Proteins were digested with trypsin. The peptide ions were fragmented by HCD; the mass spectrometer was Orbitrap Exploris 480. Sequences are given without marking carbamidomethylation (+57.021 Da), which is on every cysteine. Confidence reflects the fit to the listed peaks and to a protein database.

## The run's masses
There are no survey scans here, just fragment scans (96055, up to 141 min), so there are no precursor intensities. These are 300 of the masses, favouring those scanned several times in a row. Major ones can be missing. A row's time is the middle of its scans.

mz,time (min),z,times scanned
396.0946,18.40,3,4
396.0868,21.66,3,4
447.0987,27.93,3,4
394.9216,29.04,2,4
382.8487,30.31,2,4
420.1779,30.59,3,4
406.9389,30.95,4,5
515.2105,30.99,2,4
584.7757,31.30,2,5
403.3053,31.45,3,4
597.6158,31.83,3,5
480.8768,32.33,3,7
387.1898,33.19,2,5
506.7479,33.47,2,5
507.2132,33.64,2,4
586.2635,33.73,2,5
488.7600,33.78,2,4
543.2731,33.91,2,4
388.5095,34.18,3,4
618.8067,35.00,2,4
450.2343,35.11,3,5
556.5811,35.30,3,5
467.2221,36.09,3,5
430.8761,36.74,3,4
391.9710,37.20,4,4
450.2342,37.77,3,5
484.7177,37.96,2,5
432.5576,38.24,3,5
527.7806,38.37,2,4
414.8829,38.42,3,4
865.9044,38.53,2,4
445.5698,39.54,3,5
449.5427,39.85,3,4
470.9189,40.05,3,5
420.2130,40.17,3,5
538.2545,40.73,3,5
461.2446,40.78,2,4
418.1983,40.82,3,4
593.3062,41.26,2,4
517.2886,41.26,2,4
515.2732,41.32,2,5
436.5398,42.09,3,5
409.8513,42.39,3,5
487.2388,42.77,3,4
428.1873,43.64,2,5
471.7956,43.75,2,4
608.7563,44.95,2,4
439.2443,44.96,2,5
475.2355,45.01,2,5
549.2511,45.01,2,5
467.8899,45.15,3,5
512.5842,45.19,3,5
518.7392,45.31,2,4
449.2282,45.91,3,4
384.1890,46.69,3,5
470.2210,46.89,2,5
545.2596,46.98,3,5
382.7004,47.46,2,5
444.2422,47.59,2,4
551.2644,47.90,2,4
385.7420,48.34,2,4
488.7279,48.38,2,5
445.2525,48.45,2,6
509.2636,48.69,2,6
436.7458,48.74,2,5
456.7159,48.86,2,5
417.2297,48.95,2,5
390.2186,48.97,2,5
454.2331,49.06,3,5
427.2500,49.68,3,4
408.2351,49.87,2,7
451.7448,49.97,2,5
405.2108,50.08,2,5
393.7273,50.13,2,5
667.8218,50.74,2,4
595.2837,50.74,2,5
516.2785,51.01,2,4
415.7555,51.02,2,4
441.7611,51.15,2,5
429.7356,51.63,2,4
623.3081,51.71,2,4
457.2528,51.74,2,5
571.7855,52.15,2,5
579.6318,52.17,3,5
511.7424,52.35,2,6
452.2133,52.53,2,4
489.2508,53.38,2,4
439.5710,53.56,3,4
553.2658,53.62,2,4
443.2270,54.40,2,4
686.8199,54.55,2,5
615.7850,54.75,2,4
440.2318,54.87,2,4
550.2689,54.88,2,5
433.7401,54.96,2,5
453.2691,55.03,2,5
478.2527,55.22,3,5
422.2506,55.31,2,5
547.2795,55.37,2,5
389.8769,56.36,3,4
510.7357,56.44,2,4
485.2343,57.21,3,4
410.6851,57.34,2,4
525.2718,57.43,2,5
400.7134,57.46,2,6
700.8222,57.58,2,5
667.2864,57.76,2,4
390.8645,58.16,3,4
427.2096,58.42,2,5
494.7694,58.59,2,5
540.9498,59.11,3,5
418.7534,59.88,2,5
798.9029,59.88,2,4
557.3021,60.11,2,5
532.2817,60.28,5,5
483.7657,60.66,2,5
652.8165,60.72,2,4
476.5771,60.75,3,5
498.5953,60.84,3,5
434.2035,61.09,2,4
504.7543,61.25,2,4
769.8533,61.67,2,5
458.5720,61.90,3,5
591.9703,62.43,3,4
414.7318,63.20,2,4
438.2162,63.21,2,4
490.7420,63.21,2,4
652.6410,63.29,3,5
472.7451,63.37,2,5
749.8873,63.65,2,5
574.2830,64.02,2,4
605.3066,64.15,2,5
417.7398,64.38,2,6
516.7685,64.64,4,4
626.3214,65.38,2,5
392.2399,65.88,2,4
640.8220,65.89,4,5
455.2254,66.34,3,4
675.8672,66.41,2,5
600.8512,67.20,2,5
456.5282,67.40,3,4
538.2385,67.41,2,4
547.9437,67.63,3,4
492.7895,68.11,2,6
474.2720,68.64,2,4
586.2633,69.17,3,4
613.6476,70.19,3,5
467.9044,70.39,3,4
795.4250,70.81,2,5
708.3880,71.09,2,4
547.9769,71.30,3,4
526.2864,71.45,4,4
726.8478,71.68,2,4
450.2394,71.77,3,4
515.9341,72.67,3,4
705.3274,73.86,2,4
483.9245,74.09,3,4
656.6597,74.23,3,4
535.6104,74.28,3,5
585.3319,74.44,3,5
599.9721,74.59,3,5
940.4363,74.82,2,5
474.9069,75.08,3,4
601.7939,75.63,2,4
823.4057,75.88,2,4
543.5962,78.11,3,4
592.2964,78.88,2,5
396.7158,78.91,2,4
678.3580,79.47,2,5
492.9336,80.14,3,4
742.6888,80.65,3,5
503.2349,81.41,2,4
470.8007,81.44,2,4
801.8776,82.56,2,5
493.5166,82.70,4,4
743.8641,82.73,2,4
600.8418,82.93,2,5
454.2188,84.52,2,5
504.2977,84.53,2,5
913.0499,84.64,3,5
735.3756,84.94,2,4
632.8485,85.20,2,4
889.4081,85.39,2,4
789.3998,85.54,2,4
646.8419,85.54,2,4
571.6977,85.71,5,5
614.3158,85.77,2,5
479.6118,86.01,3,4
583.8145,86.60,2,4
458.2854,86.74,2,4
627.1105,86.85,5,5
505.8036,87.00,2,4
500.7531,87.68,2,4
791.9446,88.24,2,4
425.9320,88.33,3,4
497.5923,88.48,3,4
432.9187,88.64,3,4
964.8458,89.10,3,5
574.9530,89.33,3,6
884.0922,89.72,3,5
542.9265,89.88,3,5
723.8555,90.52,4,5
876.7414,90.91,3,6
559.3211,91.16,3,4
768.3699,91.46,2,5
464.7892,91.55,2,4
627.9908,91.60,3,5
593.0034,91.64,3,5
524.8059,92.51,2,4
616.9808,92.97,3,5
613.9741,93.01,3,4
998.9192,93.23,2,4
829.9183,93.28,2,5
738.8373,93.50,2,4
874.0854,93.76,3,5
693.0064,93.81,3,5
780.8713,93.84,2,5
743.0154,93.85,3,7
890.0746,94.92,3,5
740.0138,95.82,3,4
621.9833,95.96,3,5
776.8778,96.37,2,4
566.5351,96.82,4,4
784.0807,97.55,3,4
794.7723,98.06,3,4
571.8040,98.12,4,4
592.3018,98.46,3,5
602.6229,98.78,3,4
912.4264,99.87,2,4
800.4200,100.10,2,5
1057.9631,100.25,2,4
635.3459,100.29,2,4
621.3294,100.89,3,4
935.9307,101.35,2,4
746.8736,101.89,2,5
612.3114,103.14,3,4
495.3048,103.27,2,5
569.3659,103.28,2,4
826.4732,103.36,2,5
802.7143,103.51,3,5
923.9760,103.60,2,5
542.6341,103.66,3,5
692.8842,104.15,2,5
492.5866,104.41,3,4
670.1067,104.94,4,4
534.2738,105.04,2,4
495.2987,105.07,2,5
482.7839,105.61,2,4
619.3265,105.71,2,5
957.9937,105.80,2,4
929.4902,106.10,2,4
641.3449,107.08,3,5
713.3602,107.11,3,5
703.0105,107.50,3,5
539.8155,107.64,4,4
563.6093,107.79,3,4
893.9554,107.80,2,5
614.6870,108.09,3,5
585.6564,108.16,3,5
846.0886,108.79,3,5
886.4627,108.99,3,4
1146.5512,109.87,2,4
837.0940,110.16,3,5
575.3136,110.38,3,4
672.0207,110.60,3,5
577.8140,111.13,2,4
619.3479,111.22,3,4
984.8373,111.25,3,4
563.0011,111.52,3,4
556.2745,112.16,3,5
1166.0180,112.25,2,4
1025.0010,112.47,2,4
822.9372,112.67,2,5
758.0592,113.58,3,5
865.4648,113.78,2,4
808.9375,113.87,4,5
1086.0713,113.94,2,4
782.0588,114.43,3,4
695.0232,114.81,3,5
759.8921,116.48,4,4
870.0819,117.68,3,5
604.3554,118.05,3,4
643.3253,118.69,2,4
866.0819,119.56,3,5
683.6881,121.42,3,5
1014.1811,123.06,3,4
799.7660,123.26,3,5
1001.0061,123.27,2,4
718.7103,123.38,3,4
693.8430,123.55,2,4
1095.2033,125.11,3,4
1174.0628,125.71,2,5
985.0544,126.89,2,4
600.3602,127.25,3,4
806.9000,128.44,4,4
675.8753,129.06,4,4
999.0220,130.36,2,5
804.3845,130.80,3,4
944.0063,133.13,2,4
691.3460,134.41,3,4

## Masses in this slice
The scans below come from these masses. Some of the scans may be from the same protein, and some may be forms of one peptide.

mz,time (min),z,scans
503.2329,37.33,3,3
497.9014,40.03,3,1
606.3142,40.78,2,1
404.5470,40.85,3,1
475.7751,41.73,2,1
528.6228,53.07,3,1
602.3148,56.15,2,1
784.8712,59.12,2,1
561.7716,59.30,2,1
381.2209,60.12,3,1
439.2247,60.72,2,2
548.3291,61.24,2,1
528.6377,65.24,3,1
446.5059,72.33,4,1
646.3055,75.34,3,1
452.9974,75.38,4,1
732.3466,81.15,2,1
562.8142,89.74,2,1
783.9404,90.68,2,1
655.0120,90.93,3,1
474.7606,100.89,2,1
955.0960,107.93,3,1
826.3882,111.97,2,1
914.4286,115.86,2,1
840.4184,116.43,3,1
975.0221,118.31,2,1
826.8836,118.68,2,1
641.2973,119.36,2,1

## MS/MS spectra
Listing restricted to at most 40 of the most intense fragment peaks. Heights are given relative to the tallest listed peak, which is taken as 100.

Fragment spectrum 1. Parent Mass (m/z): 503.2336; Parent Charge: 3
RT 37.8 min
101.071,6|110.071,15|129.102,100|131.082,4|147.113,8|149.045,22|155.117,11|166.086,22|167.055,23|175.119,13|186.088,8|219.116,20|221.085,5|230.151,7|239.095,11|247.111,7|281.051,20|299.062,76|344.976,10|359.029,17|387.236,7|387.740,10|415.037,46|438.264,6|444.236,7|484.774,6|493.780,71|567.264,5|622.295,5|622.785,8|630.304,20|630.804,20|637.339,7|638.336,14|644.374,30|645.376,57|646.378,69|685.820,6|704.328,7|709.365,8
Potential peptides:
1. M[Oxidation]VQDTAHAYAQEK (fairly confident, 90%)
Source protein: glutaryl-CoA dehydrogenase (ETF) (pRL110386, Q1M600, Rhizobium johnstonii)
Peak identities: y1-18 at 129.10; a2 at 219.12; imm H at 110.07; y11-17^2 at 622.79; y1 at 147.11; y6 at 709.37; b2 at 247.11; imm Q at 101.07; y11-18^2 at 622.30; y10^2 at 567.26

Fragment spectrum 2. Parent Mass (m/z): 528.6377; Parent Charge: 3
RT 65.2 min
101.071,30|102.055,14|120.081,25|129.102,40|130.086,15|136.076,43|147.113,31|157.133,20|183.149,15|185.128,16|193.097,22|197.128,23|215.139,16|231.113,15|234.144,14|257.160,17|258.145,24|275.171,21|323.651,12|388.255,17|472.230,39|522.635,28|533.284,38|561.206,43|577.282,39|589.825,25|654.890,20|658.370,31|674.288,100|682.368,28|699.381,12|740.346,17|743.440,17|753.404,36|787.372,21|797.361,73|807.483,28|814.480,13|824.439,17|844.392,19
Potential peptides:
1. QFGRPLAANQLIQK (confident, 99%)
Source protein: glutaryl-CoA dehydrogenase (ETF) (pRL110386, Q1M600, Rhizobium johnstonii)
Peak identities: y1-18 at 129.10; b4-17 at 472.23; b10-18^2 at 533.28; b7-17 at 753.40; y1 at 147.11; a1 at 101.07; p-18^3 at 522.64; b6-17 at 682.37; b11-18^2 at 589.83; imm F at 120.08; y2-17 at 258.15; y2 at 275.17; internal LA-28 at 157.13; y12^2 at 654.89; y2-18 at 257.16; y6 at 743.44; y3 at 388.26; b8-17 at 824.44; internal LA at 185.13; y1-17 at 130.09; y7 at 814.48

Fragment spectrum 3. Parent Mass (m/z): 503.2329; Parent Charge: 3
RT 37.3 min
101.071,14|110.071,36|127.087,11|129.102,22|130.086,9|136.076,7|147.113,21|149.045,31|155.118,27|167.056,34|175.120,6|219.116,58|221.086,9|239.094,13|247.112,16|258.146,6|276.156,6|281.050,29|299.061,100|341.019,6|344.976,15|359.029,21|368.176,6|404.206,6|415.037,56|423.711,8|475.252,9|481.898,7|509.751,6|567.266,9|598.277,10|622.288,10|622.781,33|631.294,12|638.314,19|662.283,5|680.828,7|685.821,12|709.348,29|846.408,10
Same precursor as scan 1 and at about the same time. The peaks in common include scan 1's b2, y1, y6 and y10^2.
Potential peptides:
1. M[Oxidation]VQDTAHAYAQEK (confident, 99%)
Source protein: glutaryl-CoA dehydrogenase (ETF) (pRL110386, Q1M600, Rhizobium johnstonii)
Peak identities: a2 at 219.12; imm H at 110.07; y11-17^2 at 622.78; y6 at 709.35; y1-18 at 129.10; y1 at 147.11; y5 at 638.31; b2 at 247.11; imm Q at 101.07; y11^2 at 631.29; y7 at 846.41; y11-18^2 at 622.29; y4 at 475.25; y1-17 at 130.09; y10^2 at 567.27; y7^2 at 423.71; p-64^3 at 481.90; y12^2 at 680.83; imm Y at 136.08; y2-18 at 258.15; y2 at 276.16; y9^2 at 509.75; b6 at 662.28

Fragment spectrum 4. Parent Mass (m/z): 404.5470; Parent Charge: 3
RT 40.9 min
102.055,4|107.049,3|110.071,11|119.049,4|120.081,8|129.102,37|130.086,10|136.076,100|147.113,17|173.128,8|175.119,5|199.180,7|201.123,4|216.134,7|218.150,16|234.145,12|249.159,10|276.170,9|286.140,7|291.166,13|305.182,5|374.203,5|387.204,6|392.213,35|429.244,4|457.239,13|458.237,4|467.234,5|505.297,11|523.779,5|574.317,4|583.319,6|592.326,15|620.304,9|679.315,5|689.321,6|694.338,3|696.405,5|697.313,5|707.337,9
Potential peptides:
1. KVDGGYSLTGSK (confident, 99%)
Source protein: glutaryl-CoA dehydrogenase (ETF) (pRL110386, Q1M600, Rhizobium johnstonii)
Peak identities: imm Y at 136.08; y1-18 at 129.10; y4 at 392.21; y1 at 147.11; y6 at 592.33; y3 at 291.17; b5 at 457.24; y2 at 234.15; y5 at 505.30; y1-17 at 130.09; b6 at 620.30; b7 at 707.34; internal SL-28 at 173.13; y2-18 at 216.13; b7-18 at 689.32; y4-18 at 374.20; a5 at 429.24; y6-18 at 574.32; internal SL at 201.12

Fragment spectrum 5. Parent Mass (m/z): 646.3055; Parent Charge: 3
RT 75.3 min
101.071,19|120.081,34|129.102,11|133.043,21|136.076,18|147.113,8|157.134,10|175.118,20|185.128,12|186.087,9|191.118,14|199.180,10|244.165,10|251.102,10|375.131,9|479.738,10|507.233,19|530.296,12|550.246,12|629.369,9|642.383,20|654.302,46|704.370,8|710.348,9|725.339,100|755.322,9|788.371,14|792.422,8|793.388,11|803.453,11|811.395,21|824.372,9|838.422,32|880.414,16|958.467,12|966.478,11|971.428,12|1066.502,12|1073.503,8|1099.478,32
Potential peptides:
1. LGLHSSDTCQIAFNSMR (confident, 99%)
Source protein: 3-sulfinopropanoyl-CoA desulfinase (pRL100302, Q1M7K2, Rhizobium johnstonii)
Peak identities: y6 at 725.34; y5 at 654.30; imm F at 120.08; y7 at 838.42; b10 at 1099.48; imm C(cam) at 133.04; b8 at 811.40; y1 at 175.12; imm Q at 101.07; y4 at 507.23; b9 at 971.43; internal IA at 185.13; b10^2 at 550.25; y8 at 966.48; b8-18 at 793.39; internal IA-28 at 157.13; b7 at 710.35

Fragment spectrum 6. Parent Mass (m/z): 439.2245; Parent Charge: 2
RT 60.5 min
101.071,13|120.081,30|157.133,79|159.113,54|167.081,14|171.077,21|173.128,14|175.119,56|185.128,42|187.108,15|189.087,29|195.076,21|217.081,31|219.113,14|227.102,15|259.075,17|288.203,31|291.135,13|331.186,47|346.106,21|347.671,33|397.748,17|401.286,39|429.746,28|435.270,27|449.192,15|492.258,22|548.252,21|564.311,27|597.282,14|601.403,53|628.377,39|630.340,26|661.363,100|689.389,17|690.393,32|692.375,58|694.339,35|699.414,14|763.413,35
Potential peptides:
1. TDPEIFR (tentative, 60%)
2. another sequence or form (tentative, 40%)
Source protein: glutaryl-CoA dehydrogenase (ETF) (pRL110386, Q1M600, Rhizobium johnstonii), if the peptide is right
Peak identities: y5 at 661.36; y1 at 175.12; y5^2 at 331.19; b2 at 217.08; imm F at 120.08; a2 at 189.09; y4 at 564.31; y3 at 435.27

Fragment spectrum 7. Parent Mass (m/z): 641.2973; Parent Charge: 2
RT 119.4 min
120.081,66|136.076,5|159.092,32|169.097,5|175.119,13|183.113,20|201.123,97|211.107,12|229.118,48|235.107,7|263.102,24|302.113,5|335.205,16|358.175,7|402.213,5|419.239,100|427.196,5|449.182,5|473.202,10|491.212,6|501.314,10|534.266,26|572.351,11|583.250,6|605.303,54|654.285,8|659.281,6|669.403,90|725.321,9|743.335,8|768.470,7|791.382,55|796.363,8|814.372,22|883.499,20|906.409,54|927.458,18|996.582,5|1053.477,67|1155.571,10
Potential peptides:
1. EVFDWADPFR (confident, 99%)
Source protein: glutaryl-CoA dehydrogenase (ETF) (pRL110386, Q1M600, Rhizobium johnstonii)
Peak identities: y3 at 419.24; a2 at 201.12; y8 at 1053.48; imm F at 120.08; y6 at 791.38; y5 at 605.30; y7 at 906.41; b2 at 229.12; imm W at 159.09; y4 at 534.27; internal FD at 263.10; y1 at 175.12; b2-18 at 211.11; b4-18 at 473.20; internal FD-28 at 235.11; b3-18 at 358.18; b5-18 at 659.28; b4 at 491.21; internal DW at 302.11; y3-17 at 402.21; internal FDW at 449.18
Another precursor seems to contribute: EPYGPGAAALIDVPAALAAR (3+, m/z 641.68): y5 at 501.31; y6 at 572.35; y7 at 669.40; b8 at 743.34; y8 at 768.47; b9 at 814.37; y9 at 883.50; b10 at 927.46; y10 at 996.58; b12 at 1155.57

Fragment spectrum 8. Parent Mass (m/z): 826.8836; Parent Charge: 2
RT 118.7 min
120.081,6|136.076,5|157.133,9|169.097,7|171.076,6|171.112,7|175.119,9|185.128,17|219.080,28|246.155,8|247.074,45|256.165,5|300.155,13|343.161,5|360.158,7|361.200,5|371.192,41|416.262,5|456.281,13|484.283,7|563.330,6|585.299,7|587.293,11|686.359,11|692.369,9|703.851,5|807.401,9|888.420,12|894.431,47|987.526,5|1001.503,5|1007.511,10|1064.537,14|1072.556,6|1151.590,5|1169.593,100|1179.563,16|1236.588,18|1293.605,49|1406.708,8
Potential peptides:
1. DMLGGN[Deamidated]GISDEFGIAR (confident, 99%)
Source protein: glutaryl-CoA dehydrogenase (ETF) (pRL110386, Q1M600, Rhizobium johnstonii)
Peak identities: y13 at 1293.61; y8 at 894.43; b2 at 247.07; a2 at 219.08; y12 at 1236.59; internal IA at 185.13; y11 at 1179.56; y10 at 1064.54; y9 at 1007.51; y7 at 807.40; internal IA-28 at 157.13; y1 at 175.12; y6 at 692.37; y2 at 246.16; internal LG at 171.11; b3 at 360.16; y5 at 563.33; imm F at 120.08; y4 at 416.26; y14^2 at 703.85; internal LGGN[Deamidated] at 343.16

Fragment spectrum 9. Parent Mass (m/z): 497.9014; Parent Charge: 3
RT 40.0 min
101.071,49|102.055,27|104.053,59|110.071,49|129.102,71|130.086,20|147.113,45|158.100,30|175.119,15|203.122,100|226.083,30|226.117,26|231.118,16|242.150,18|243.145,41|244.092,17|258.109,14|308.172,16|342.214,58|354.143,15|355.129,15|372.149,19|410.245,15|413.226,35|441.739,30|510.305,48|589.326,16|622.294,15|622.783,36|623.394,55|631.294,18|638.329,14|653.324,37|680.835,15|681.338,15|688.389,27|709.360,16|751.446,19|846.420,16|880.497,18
Compared with scan 3, this peptide measures about 15.99 Da lighter. Recurring here: scan 3's y1, y5, y6, y7, y11^2 and y12^2. Shifted by that mass: scan 3's b2 to 231.12.
Potential peptides:
1. MVQDTAHAYAQEK (fairly confident, 90%)
Source protein: glutaryl-CoA dehydrogenase (ETF) (pRL110386, Q1M600, Rhizobium johnstonii)
Peak identities: a2 at 203.12; y1-18 at 129.10; imm M at 104.05; imm Q at 101.07; imm H at 110.07; y1 at 147.11; y11-17^2 at 622.78; imm E at 102.06; y1-17 at 130.09; y11^2 at 631.29; y6 at 709.36; y7 at 846.42; b2 at 231.12; y11-18^2 at 622.29; y12^2 iso1 at 681.34; y12^2 at 680.84; y5 at 638.33

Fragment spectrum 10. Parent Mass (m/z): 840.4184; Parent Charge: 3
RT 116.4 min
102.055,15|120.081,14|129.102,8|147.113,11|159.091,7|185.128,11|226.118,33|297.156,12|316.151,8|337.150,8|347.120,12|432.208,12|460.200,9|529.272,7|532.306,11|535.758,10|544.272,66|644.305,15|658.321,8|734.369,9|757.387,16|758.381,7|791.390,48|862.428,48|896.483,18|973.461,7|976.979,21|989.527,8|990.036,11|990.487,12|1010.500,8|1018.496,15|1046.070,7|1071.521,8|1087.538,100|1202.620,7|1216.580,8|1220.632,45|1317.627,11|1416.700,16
Potential peptides:
1. LASGEWIGGFALTEPQAGSDASNLK (confident, 99%)
Source protein: 3-sulfinopropanoyl-CoA desulfinase (pRL100302, Q1M7K2, Rhizobium johnstonii)
Peak identities: y11 at 1087.54; y11^2 at 544.27; y8 at 791.39; y9 at 862.43; internal PQ at 226.12; b7 at 757.39; b6 at 644.31; b10 at 1018.50; imm E at 102.06; imm F at 120.08; y10 at 990.49; internal PQA at 297.16; y5 at 532.31; y1 at 147.11; b2 at 185.13; y13 at 1317.63; y11-17^2 at 535.76; y7 at 734.37; y12 at 1216.58; y1-18 at 129.10; b11-18 at 1071.52; y10-17 at 973.46; b12 at 1202.62; imm W at 159.09
Another precursor seems to contribute: SGSDLPLSCFIEQVK (2+, m/z 840.41): b4 at 347.12; b5 at 460.20; y8 at 1010.50; y10 at 1220.63

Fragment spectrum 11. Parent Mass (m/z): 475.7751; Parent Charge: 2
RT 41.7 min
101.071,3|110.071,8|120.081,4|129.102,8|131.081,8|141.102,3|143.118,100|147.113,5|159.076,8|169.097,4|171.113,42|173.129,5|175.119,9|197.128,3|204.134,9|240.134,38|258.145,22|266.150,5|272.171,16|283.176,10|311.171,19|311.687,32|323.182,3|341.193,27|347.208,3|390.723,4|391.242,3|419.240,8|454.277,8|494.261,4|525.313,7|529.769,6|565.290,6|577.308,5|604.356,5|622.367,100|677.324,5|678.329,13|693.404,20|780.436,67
Potential peptides:
1. GLSAPAIHGK (confident, 99%)
Source protein: glutaryl-CoA dehydrogenase (ETF) (pRL110386, Q1M600, Rhizobium johnstonii)
Peak identities: y6 at 622.37; a2 at 143.12; y8 at 780.44; b2 at 171.11; b3-18 at 240.13; y6^2 at 311.69; y3 at 341.19; b3 at 258.15; y7 at 693.40; b4-18 at 311.17; y2 at 204.13; imm H at 110.07; y1-18 at 129.10; internal SA-28 at 131.08; internal PAIH at 419.24; y4 at 454.28; internal SA at 159.08; y5 at 525.31; y1 at 147.11; internal AP at 169.10; y8^2 at 390.72; y7^2 at 347.21; internal AP-28 at 141.10; y3-18 at 323.18

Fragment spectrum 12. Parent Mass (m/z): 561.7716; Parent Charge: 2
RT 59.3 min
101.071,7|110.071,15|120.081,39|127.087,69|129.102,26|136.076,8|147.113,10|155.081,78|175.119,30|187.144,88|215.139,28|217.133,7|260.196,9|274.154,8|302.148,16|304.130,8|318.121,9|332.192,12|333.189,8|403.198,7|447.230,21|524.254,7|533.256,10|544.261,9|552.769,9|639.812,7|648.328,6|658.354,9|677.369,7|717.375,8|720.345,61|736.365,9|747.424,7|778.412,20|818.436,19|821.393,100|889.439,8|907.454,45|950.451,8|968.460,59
Potential peptides:
1. GPFTCLNSAR (confident, 99%)
Source protein: glutaryl-CoA dehydrogenase (ETF) (pRL110386, Q1M600, Rhizobium johnstonii)
Peak identities: y7 at 821.39; b2 at 155.08; a2 at 127.09; y6 at 720.35; y8 at 968.46; imm F at 120.08; y1 at 175.12; y4 at 447.23; b3 at 302.15; y9^2 at 533.26; p-18^2 at 552.77; y3 at 333.19; y8-18 at 950.45; a3 at 274.15; b4 at 403.20; y9-18^2 at 524.25

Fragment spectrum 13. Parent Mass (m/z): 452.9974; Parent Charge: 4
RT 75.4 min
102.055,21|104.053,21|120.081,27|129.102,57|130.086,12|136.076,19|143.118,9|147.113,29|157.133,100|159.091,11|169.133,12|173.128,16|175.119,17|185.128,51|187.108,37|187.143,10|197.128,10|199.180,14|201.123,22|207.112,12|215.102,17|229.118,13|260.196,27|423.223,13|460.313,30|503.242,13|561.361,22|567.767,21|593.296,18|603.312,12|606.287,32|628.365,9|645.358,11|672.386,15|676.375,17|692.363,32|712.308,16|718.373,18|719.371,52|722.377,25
Potential peptides:
1. MKEEGHPPVELTSILK with an M+1 precursor (confident, 99%)
Source protein: glutaryl-CoA dehydrogenase (ETF) (pRL110386, Q1M600, Rhizobium johnstonii)
Peak identities: y1-18 at 129.10; y4 at 460.31; y1 at 147.11; y2 at 260.20; y5 at 561.36; imm E at 102.06; imm M at 104.05; b10^2 at 567.77; b6 at 712.31; internal PPVE at 423.22; b9^2 at 503.24; y1-17 at 130.09; y3^2 at 187.14

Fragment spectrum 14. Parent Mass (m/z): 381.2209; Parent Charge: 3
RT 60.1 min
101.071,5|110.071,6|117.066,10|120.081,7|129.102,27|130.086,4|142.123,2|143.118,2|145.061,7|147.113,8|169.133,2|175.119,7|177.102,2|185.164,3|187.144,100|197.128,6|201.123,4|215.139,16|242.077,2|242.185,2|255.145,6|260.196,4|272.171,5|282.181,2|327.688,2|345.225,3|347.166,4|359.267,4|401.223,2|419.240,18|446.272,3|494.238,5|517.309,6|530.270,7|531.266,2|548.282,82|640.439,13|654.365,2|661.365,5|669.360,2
Potential peptides:
1. QLVFHAASLR (fairly confident, 90%)
Source protein: 3-sulfinopropanoyl-CoA desulfinase (pRL100302, Q1M7K2, Rhizobium johnstonii)
Peak identities: imm F at 120.08; y1 at 175.12; y5 at 517.31; imm H at 110.07; a1 at 101.07; y4 at 446.27; y6^2 at 327.69; y6 at 654.37; y7^2 at 401.22

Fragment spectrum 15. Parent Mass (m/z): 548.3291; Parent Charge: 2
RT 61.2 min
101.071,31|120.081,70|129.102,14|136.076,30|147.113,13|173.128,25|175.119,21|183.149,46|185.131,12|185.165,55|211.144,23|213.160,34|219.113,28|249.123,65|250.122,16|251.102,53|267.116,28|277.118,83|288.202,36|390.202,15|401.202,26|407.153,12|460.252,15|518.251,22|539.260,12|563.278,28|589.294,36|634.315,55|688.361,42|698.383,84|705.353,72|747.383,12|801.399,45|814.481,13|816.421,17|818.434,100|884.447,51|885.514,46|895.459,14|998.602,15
Potential peptides:
1. PLAQILTSPR (fairly confident, 85%)
2. another sequence or form (doubtful, 15%)
Peak identities: y8 at 885.51; a2 at 183.15; imm Q at 101.07; b2 at 211.14; y1 at 175.12; y4 at 460.25; y9 at 998.60; y7 at 814.48

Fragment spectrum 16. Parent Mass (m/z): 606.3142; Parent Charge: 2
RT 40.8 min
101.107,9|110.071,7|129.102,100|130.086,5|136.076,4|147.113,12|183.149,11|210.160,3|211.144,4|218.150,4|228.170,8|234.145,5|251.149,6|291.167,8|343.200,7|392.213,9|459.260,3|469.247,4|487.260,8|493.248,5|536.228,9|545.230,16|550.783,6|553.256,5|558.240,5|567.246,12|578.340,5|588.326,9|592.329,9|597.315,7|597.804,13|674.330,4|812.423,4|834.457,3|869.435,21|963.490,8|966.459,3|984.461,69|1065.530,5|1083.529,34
Same neutral mass as scan 4, in a different charge state and at about the same time. The peaks in common include that scan's y1, y2, y3, y4 and y6.
Potential peptides:
1. KVDGGYSLTGSK (confident, 99%)
Source protein: glutaryl-CoA dehydrogenase (ETF) (pRL110386, Q1M600, Rhizobium johnstonii)
Peak identities: y1-18 at 129.10; y10 at 984.46; y11 at 1083.53; y9 at 869.44; p-17^2 at 597.80; y1 at 147.11; a1 at 101.11; y6 at 592.33; y4 at 392.21; b2 at 228.17; y3 at 291.17; p-18^2 at 597.32; b3 at 343.20; b11 at 1065.53; y2 at 234.15; y1-17 at 130.09; imm Y at 136.08; b2-17 at 211.14; b2-18 at 210.16; y10-18 at 966.46

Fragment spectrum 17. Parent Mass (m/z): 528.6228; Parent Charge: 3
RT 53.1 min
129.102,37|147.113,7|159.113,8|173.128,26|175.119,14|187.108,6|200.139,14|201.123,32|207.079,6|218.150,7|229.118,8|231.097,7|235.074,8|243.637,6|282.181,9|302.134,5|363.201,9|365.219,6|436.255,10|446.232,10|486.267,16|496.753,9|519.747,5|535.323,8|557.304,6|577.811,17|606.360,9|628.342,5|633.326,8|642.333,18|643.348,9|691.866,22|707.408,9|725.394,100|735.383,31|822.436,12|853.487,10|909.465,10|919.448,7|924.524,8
Potential peptides: no confident match
Some peaks fit a peptide that may have been co-isolated: M[Oxidation]SDTAVAFAK (2+, m/z 528.75): y1 at 147.11; y2 at 218.15; b2 at 235.07; y3 at 365.22; y4 at 436.26; y5 at 535.32; y6 at 606.36; y7 at 707.41; y8 at 822.44; y9 at 909.47

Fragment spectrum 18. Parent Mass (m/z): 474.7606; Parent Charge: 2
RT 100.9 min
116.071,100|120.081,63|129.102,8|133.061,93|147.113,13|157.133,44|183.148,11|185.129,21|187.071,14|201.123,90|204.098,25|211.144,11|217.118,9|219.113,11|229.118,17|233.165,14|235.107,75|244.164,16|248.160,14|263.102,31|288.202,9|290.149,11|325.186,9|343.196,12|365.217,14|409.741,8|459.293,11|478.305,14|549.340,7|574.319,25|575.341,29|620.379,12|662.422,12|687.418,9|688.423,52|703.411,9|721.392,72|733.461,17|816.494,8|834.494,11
Potential peptides:
1. AITGIAAFAN (fairly confident, 90%)
Source protein: glutaryl-CoA dehydrogenase (ETF) (pRL110386, Q1M600, Rhizobium johnstonii)
Peak identities: y1 at 133.06; imm F at 120.08; a2 at 157.13; y2 at 204.10; b2 at 185.13; y2-17 at 187.07; b4 at 343.20; internal AAF at 290.15; b4-18 at 325.19

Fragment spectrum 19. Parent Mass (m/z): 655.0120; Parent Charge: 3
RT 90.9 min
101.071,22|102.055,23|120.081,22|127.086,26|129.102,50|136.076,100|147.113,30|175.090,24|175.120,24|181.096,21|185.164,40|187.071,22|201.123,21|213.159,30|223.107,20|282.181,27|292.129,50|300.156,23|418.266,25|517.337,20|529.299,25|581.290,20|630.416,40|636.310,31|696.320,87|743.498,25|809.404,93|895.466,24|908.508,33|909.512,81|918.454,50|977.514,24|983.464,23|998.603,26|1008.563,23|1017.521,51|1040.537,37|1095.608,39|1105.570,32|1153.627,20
Potential peptides: no peptide assigned
Some peaks fit a peptide that may have been co-isolated: AIHQDAPSYVEQSTESQILVTGIK (4+, m/z 654.34): y1 at 147.11; y4 at 418.27; y5 at 517.34; y6 at 630.42; b6 at 636.31; y7 at 743.50; b9 at 983.46

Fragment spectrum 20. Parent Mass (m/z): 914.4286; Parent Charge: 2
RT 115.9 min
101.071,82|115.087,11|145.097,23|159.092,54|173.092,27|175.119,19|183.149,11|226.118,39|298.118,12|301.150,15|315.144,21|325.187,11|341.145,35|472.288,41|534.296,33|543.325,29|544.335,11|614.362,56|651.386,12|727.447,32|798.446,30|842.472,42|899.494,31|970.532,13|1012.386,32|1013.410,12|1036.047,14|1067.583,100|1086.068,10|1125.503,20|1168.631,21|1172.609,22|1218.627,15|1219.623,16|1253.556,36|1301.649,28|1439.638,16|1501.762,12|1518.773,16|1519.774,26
Potential peptides:
1. FGIAWGALGAAEDCYAR (fairly confident, 90%)
Source protein: glutaryl-CoA dehydrogenase (ETF) (pRL110386, Q1M600, Rhizobium johnstonii)
Peak identities: imm W at 159.09; y12 at 1253.56; b8-18 at 798.45; y10 at 1125.50; y1 at 175.12; y13 at 1439.64
Another precursor seems to contribute: TAQPIITFHDGHSIPQVGLGVWQTPQDIAAPTVR (4+, m/z 913.49): b2 at 173.09; b3 at 301.15; y4 at 472.29; y5 at 543.33; y6 at 614.36; y7 at 727.45; y8 at 842.47; y9 at 970.53; y10 at 1067.58; y11 at 1168.63; b14 at 1518.77

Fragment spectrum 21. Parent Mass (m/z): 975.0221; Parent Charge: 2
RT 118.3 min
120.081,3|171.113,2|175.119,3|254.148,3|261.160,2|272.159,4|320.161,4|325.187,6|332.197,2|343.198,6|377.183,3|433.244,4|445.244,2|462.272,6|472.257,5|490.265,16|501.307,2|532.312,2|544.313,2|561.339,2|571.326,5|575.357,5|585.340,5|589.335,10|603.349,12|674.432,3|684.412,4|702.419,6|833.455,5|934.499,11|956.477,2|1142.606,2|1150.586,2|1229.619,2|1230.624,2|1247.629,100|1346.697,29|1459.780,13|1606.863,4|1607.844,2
Potential peptides:
1. GITAFIVPTDTPGYEVIR (confident, 99%)
Source protein: 3-sulfinopropanoyl-CoA desulfinase (pRL100302, Q1M7K2, Rhizobium johnstonii)
Peak identities: y11 at 1247.63; y12 at 1346.70; b5 at 490.27; y13 at 1459.78; b6 at 603.35; y8 at 934.50; b7 at 702.42; b4-18 at 325.19; a5 at 462.27; b4 at 343.20; b5-18 at 472.26; b6-18 at 585.34; y7 at 833.46; a6 at 575.36; internal TAF at 320.16; internal ITAF at 433.24; b3 at 272.16; y14 at 1606.86; b7-18 at 684.41; b3-18 at 254.15; imm F at 120.08; y1 at 175.12; y11-18 iso1 at 1230.62; y11-18 at 1229.62; internal AFI at 332.20; internal FI at 261.16; b2 at 171.11; y10 at 1150.59

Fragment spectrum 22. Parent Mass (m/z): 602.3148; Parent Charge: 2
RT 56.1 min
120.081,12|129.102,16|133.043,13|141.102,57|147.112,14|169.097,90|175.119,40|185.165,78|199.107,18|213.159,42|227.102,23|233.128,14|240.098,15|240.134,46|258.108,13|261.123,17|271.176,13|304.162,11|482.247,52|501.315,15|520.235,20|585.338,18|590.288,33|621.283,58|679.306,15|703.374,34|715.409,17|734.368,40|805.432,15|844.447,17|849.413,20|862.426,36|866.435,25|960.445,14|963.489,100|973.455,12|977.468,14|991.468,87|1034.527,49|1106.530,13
Potential peptides:
1. LVEQLTSEER (confident, 99%)
Source protein: glutaryl-CoA dehydrogenase (ETF) (pRL110386, Q1M600, Rhizobium johnstonii)
Peak identities: y8 at 991.47; a2 at 185.17; y5 at 621.28; b2 at 213.16; y6 at 734.37; y1 at 175.12; y7 at 862.43; y4 at 520.24; y8-18 at 973.46; y2 at 304.16
Another precursor seems to contribute: APAPYLSEAQR (2+, m/z 601.81): b2 at 169.10; b3 at 240.13; y5 at 590.29; y6 at 703.37; y7 at 866.44; y8 at 963.49; y9 at 1034.53

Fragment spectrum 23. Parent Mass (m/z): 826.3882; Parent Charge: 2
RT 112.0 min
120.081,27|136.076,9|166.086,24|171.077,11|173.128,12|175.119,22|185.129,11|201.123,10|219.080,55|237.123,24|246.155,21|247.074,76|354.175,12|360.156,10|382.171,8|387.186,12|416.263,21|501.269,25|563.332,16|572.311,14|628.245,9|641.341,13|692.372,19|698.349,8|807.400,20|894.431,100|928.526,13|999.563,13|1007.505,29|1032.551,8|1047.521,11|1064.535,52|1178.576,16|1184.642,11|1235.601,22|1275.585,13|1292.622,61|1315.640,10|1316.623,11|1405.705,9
Relative to scan 8, this peptide measures about 0.99 Da lighter. Shared peaks include scan 8's y2, y4, y5, y6, y7, y8, y9 and y10. Shifted by that mass: that scan's y11 to 1178.58, y12 to 1235.60, y13 to 1292.62.
Potential peptides:
1. DMLGGNGISDEFGIAR (confident, 99%)
Source protein: glutaryl-CoA dehydrogenase (ETF) (pRL110386, Q1M600, Rhizobium johnstonii)
Peak identities: y8 at 894.43; b2 at 247.07; y13 at 1292.62; a2 at 219.08; y10 at 1064.54; y9 at 1007.51; imm F at 120.08; y12 at 1235.60; y1 at 175.12; y2 at 246.16; y4 at 416.26; y7 at 807.40; y6 at 692.37; y11 at 1178.58; y5 at 563.33; y13-17 at 1275.59; internal IS-28 at 173.13; internal IA at 185.13; b3 at 360.16; internal IS at 201.12; y14 at 1405.71; b7-17 at 628.25

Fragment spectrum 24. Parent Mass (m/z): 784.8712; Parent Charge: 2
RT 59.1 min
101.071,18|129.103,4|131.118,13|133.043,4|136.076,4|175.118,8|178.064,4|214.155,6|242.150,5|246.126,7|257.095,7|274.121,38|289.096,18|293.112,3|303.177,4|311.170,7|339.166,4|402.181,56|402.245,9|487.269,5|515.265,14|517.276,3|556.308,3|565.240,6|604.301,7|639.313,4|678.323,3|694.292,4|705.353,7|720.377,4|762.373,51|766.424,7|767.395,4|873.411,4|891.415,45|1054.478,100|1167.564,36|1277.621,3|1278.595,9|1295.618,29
Potential peptides:
1. ICQIYEGTSDVQR (confident, 99%)
Source protein: 3-sulfinopropanoyl-CoA desulfinase (pRL100302, Q1M7K2, Rhizobium johnstonii)
Peak identities: y9 at 1054.48; b3 at 402.18; y7 at 762.37; y8 at 891.42; b2 at 274.12; y10 at 1167.56; y11 at 1295.62; internal CQ at 289.10; imm Q at 101.07; b4 at 515.27; y11-17 at 1278.60; y3 at 402.25; y1 at 175.12; y5 at 604.30; a2 at 246.13; y6 at 705.35; internal CQIY at 565.24; internal QI-28 at 214.16; a4 at 487.27; internal QI at 242.15; y11-18^2 at 639.31; imm Y at 136.08; y2 at 303.18; imm C(cam) at 133.04; y8-18 at 873.41; y4 at 517.28; y11-18 at 1277.62; internal YE at 293.11; b5 at 678.32

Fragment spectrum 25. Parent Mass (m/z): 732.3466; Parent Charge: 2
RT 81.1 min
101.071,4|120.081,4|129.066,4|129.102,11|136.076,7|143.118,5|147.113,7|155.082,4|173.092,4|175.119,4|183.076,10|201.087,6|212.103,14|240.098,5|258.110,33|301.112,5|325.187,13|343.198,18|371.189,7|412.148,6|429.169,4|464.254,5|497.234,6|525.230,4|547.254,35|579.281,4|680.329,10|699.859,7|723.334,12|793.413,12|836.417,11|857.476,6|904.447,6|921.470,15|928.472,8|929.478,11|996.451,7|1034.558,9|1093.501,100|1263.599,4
Potential peptides:
1. EAGLPCLSEASMAK (confident, 99%)
Source protein: 3-sulfinopropanoyl-CoA desulfinase (pRL100302, Q1M7K2, Rhizobium johnstonii)
Peak identities: y10 at 1093.50; y10^2 at 547.25; b3 at 258.11; a4 at 343.20; y7 at 723.33; y1-18 at 129.10; y8 at 836.42; b2-18 at 183.08; b4 at 371.19; y9 at 996.45; y1 at 147.11; b2 at 201.09; b3-18 at 240.10; a2 at 173.09; y12 at 1263.60
Another precursor seems to contribute: GAGNEIQLTDGM[Oxidation]LK (2+, m/z 731.86): b2 at 129.07; b5 at 429.17; y4 at 464.25; y5 at 579.28; y6 at 680.33; y7 at 793.41; y8 at 921.47; y9 at 1034.56

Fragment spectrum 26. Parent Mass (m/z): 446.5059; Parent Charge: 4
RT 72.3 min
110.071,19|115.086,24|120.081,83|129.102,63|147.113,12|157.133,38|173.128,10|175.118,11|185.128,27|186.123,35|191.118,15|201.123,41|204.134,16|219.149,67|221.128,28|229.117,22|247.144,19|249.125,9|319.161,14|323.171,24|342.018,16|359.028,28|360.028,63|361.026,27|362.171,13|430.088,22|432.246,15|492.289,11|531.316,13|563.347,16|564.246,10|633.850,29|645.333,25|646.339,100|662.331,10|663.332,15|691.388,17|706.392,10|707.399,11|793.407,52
Potential peptides:
1. IAFGKPIVEHQAVAFR (fairly confident, 90%)
Source protein: 3-sulfinopropanoyl-CoA desulfinase (pRL100302, Q1M7K2, Rhizobium johnstonii)
Peak identities: imm F at 120.08; a2 at 157.13; y11^2 at 633.85; b2 at 185.13; imm H at 110.07; y6 at 691.39; y1 at 175.12; y4 at 492.29
Another precursor seems to contribute: VFDVIDGK (2+, m/z 446.74): y1 at 147.11; y2 at 204.13; b2 at 247.14; y3 at 319.16; b3 at 362.17; y4 at 432.25; y5 at 531.32; y6 at 646.34; y7 at 793.41

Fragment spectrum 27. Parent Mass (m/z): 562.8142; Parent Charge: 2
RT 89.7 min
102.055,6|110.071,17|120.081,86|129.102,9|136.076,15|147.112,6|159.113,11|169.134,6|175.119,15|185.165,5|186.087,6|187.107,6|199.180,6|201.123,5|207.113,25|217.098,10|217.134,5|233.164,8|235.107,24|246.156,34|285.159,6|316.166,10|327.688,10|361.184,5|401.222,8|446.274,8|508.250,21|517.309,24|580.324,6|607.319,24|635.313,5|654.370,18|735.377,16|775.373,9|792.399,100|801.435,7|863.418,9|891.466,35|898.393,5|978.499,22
Compared with scan 14, the neutral mass is about 17.03 Da lighter. Recurring here: scan 14's y1, y4, y5, y6, y6^2 and y7^2.
Potential peptides:
1. [Gln->pyro-Glu]-QLVFHAASLR (confident, 99%)
Source protein: 3-sulfinopropanoyl-CoA desulfinase (pRL100302, Q1M7K2, Rhizobium johnstonii)
Peak identities: imm F at 120.08; b2-18 at 207.11; y5 at 517.31; y6 at 654.37; imm H at 110.07; y1 at 175.12; y6^2 at 327.69; y4 at 446.27; y7^2 at 401.22; y7 at 801.44
Another precursor seems to contribute: FSVGQVFDAR (2+, m/z 563.29): b2 at 235.11; y2 at 246.16; y3 at 361.18; y4 at 508.25; y5 at 607.32; y6 at 735.38; y7 at 792.40; y8 at 891.47; y9 at 978.50

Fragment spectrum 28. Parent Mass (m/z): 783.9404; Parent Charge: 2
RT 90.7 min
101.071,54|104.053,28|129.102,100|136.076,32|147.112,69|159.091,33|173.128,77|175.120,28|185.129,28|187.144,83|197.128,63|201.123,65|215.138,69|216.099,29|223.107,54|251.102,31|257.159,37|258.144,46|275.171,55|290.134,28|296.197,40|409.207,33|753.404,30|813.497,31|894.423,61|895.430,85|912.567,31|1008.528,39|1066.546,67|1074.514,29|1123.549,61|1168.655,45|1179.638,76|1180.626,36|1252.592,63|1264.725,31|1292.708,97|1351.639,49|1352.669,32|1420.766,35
Potential peptides:
1. [Gln->pyro-Glu]-QFGRPLAANQLIQK (fairly confident, 90%)
Source protein: glutaryl-CoA dehydrogenase (ETF) (pRL110386, Q1M600, Rhizobium johnstonii)
Peak identities: y1-18 at 129.10; b12 at 1292.71; y1 at 147.11; b10 at 1066.55; y2 at 275.17; imm Q at 101.07; y2-17 at 258.14; y2-18 at 257.16; b13 at 1420.77; b7 at 753.40

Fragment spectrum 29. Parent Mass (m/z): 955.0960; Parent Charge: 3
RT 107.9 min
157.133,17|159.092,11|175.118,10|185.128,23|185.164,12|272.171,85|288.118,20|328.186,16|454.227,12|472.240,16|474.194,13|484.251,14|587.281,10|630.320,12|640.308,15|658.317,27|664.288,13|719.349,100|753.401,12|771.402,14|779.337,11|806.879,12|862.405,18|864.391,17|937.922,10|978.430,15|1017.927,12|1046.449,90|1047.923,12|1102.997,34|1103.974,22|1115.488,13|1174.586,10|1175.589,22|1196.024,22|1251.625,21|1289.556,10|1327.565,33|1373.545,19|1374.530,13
Potential peptides:
1. LATGEWIGCFGLTEPDHGSDPGSMATR with an M+1 precursor (confident, 99%)
Source protein: glutaryl-CoA dehydrogenase (ETF) (pRL110386, Q1M600, Rhizobium johnstonii)
Peak identities: y7 at 719.35; y20^2 at 1046.45; y21^2 at 1103.00; y13 at 1327.57; b6 at 658.32; b2 at 185.13; y22^2 at 1196.02; internal TGE at 288.12; a2 at 157.13; y17^2 at 864.39; b5 at 472.24; b6-18 at 640.31; y10 at 978.43; b7 at 771.40; y11 at 1115.49; y13^2 at 664.29; y19^2 at 1017.93; b5-18 at 454.23; a6 at 630.32; b7-18 at 753.40; y15^2 at 779.34; imm W at 159.09; y18^2 at 937.92; y1 at 175.12

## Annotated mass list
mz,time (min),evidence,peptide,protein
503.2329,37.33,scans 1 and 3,M[Oxidation]VQDTAHAYAQEK,glutaryl-CoA dehydrogenase (ETF) (Q1M600)
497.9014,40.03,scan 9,MVQDTAHAYAQEK,glutaryl-CoA dehydrogenase (ETF) (Q1M600)
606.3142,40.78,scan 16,KVDGGYSLTGSK,glutaryl-CoA dehydrogenase (ETF) (Q1M600)
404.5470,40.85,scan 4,KVDGGYSLTGSK,glutaryl-CoA dehydrogenase (ETF) (Q1M600)
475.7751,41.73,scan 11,GLSAPAIHGK,glutaryl-CoA dehydrogenase (ETF) (Q1M600)
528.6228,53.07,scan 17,no label,-
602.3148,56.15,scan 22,LVEQLTSEER,glutaryl-CoA dehydrogenase (ETF) (Q1M600)
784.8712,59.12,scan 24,ICQIYEGTSDVQR,3-sulfinopropanoyl-CoA desulfinase (Q1M7K2)
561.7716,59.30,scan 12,GPFTCLNSAR,glutaryl-CoA dehydrogenase (ETF) (Q1M600)
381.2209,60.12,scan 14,QLVFHAASLR,3-sulfinopropanoyl-CoA desulfinase (Q1M7K2)
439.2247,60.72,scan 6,TDPEIFR (uncertain),"glutaryl-CoA dehydrogenase (ETF) (Q1M600), if the peptide is right"
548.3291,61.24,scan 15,PLAQILTSPR,-
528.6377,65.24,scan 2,QFGRPLAANQLIQK,glutaryl-CoA dehydrogenase (ETF) (Q1M600)
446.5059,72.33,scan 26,IAFGKPIVEHQAVAFR,3-sulfinopropanoyl-CoA desulfinase (Q1M7K2)
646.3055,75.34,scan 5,LGLHSSDTCQIAFNSMR,3-sulfinopropanoyl-CoA desulfinase (Q1M7K2)
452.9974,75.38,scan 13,MKEEGHPPVELTSILK with an M+1 precursor,glutaryl-CoA dehydrogenase (ETF) (Q1M600)
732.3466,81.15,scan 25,EAGLPCLSEASMAK,3-sulfinopropanoyl-CoA desulfinase (Q1M7K2)
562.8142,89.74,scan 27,[Gln->pyro-Glu]-QLVFHAASLR,3-sulfinopropanoyl-CoA desulfinase (Q1M7K2)
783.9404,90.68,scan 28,[Gln->pyro-Glu]-QFGRPLAANQLIQK,glutaryl-CoA dehydrogenase (ETF) (Q1M600)
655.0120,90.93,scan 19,no label,-
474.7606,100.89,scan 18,AITGIAAFAN,glutaryl-CoA dehydrogenase (ETF) (Q1M600)
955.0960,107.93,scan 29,LATGEWIGCFGLTEPDHGSDPGSMATR with an M+1 precursor,glutaryl-CoA dehydrogenase (ETF) (Q1M600)
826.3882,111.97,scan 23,DMLGGNGISDEFGIAR,glutaryl-CoA dehydrogenase (ETF) (Q1M600)
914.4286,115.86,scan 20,FGIAWGALGAAEDCYAR,glutaryl-CoA dehydrogenase (ETF) (Q1M600)
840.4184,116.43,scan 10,LASGEWIGGFALTEPQAGSDASNLK,3-sulfinopropanoyl-CoA desulfinase (Q1M7K2)
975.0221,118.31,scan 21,GITAFIVPTDTPGYEVIR,3-sulfinopropanoyl-CoA desulfinase (Q1M7K2)
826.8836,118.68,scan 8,DMLGGN[Deamidated]GISDEFGIAR,glutaryl-CoA dehydrogenase (ETF) (Q1M600)
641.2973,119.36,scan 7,EVFDWADPFR,glutaryl-CoA dehydrogenase (ETF) (Q1M600)

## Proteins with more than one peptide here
- Scans 1, 2, 3, 4, 7, 8, 9, 11, 12, 13, 16, 18, 20, 22, 23, 28 and 29: 12 peptides of glutaryl-CoA dehydrogenase (ETF) (pRL110386, Q1M600, Rhizobium johnstonii). These scans cover residues 6-38, 129-155, 158-169, 203-212, 244-270, 280-293, 315-330, 346-361 and 386-395 of its 395 residues. Scan 6 may belong here too.
- Scans 5, 10, 14, 21, 24, 25, 26 and 27: 7 peptides of 3-sulfinopropanoyl-CoA desulfinase (pRL100302, Q1M7K2, Rhizobium johnstonii). These scans cover residues 112-136, 178-195, 200-216, 267-282, 295-318 and 356-368 of its 375 residues.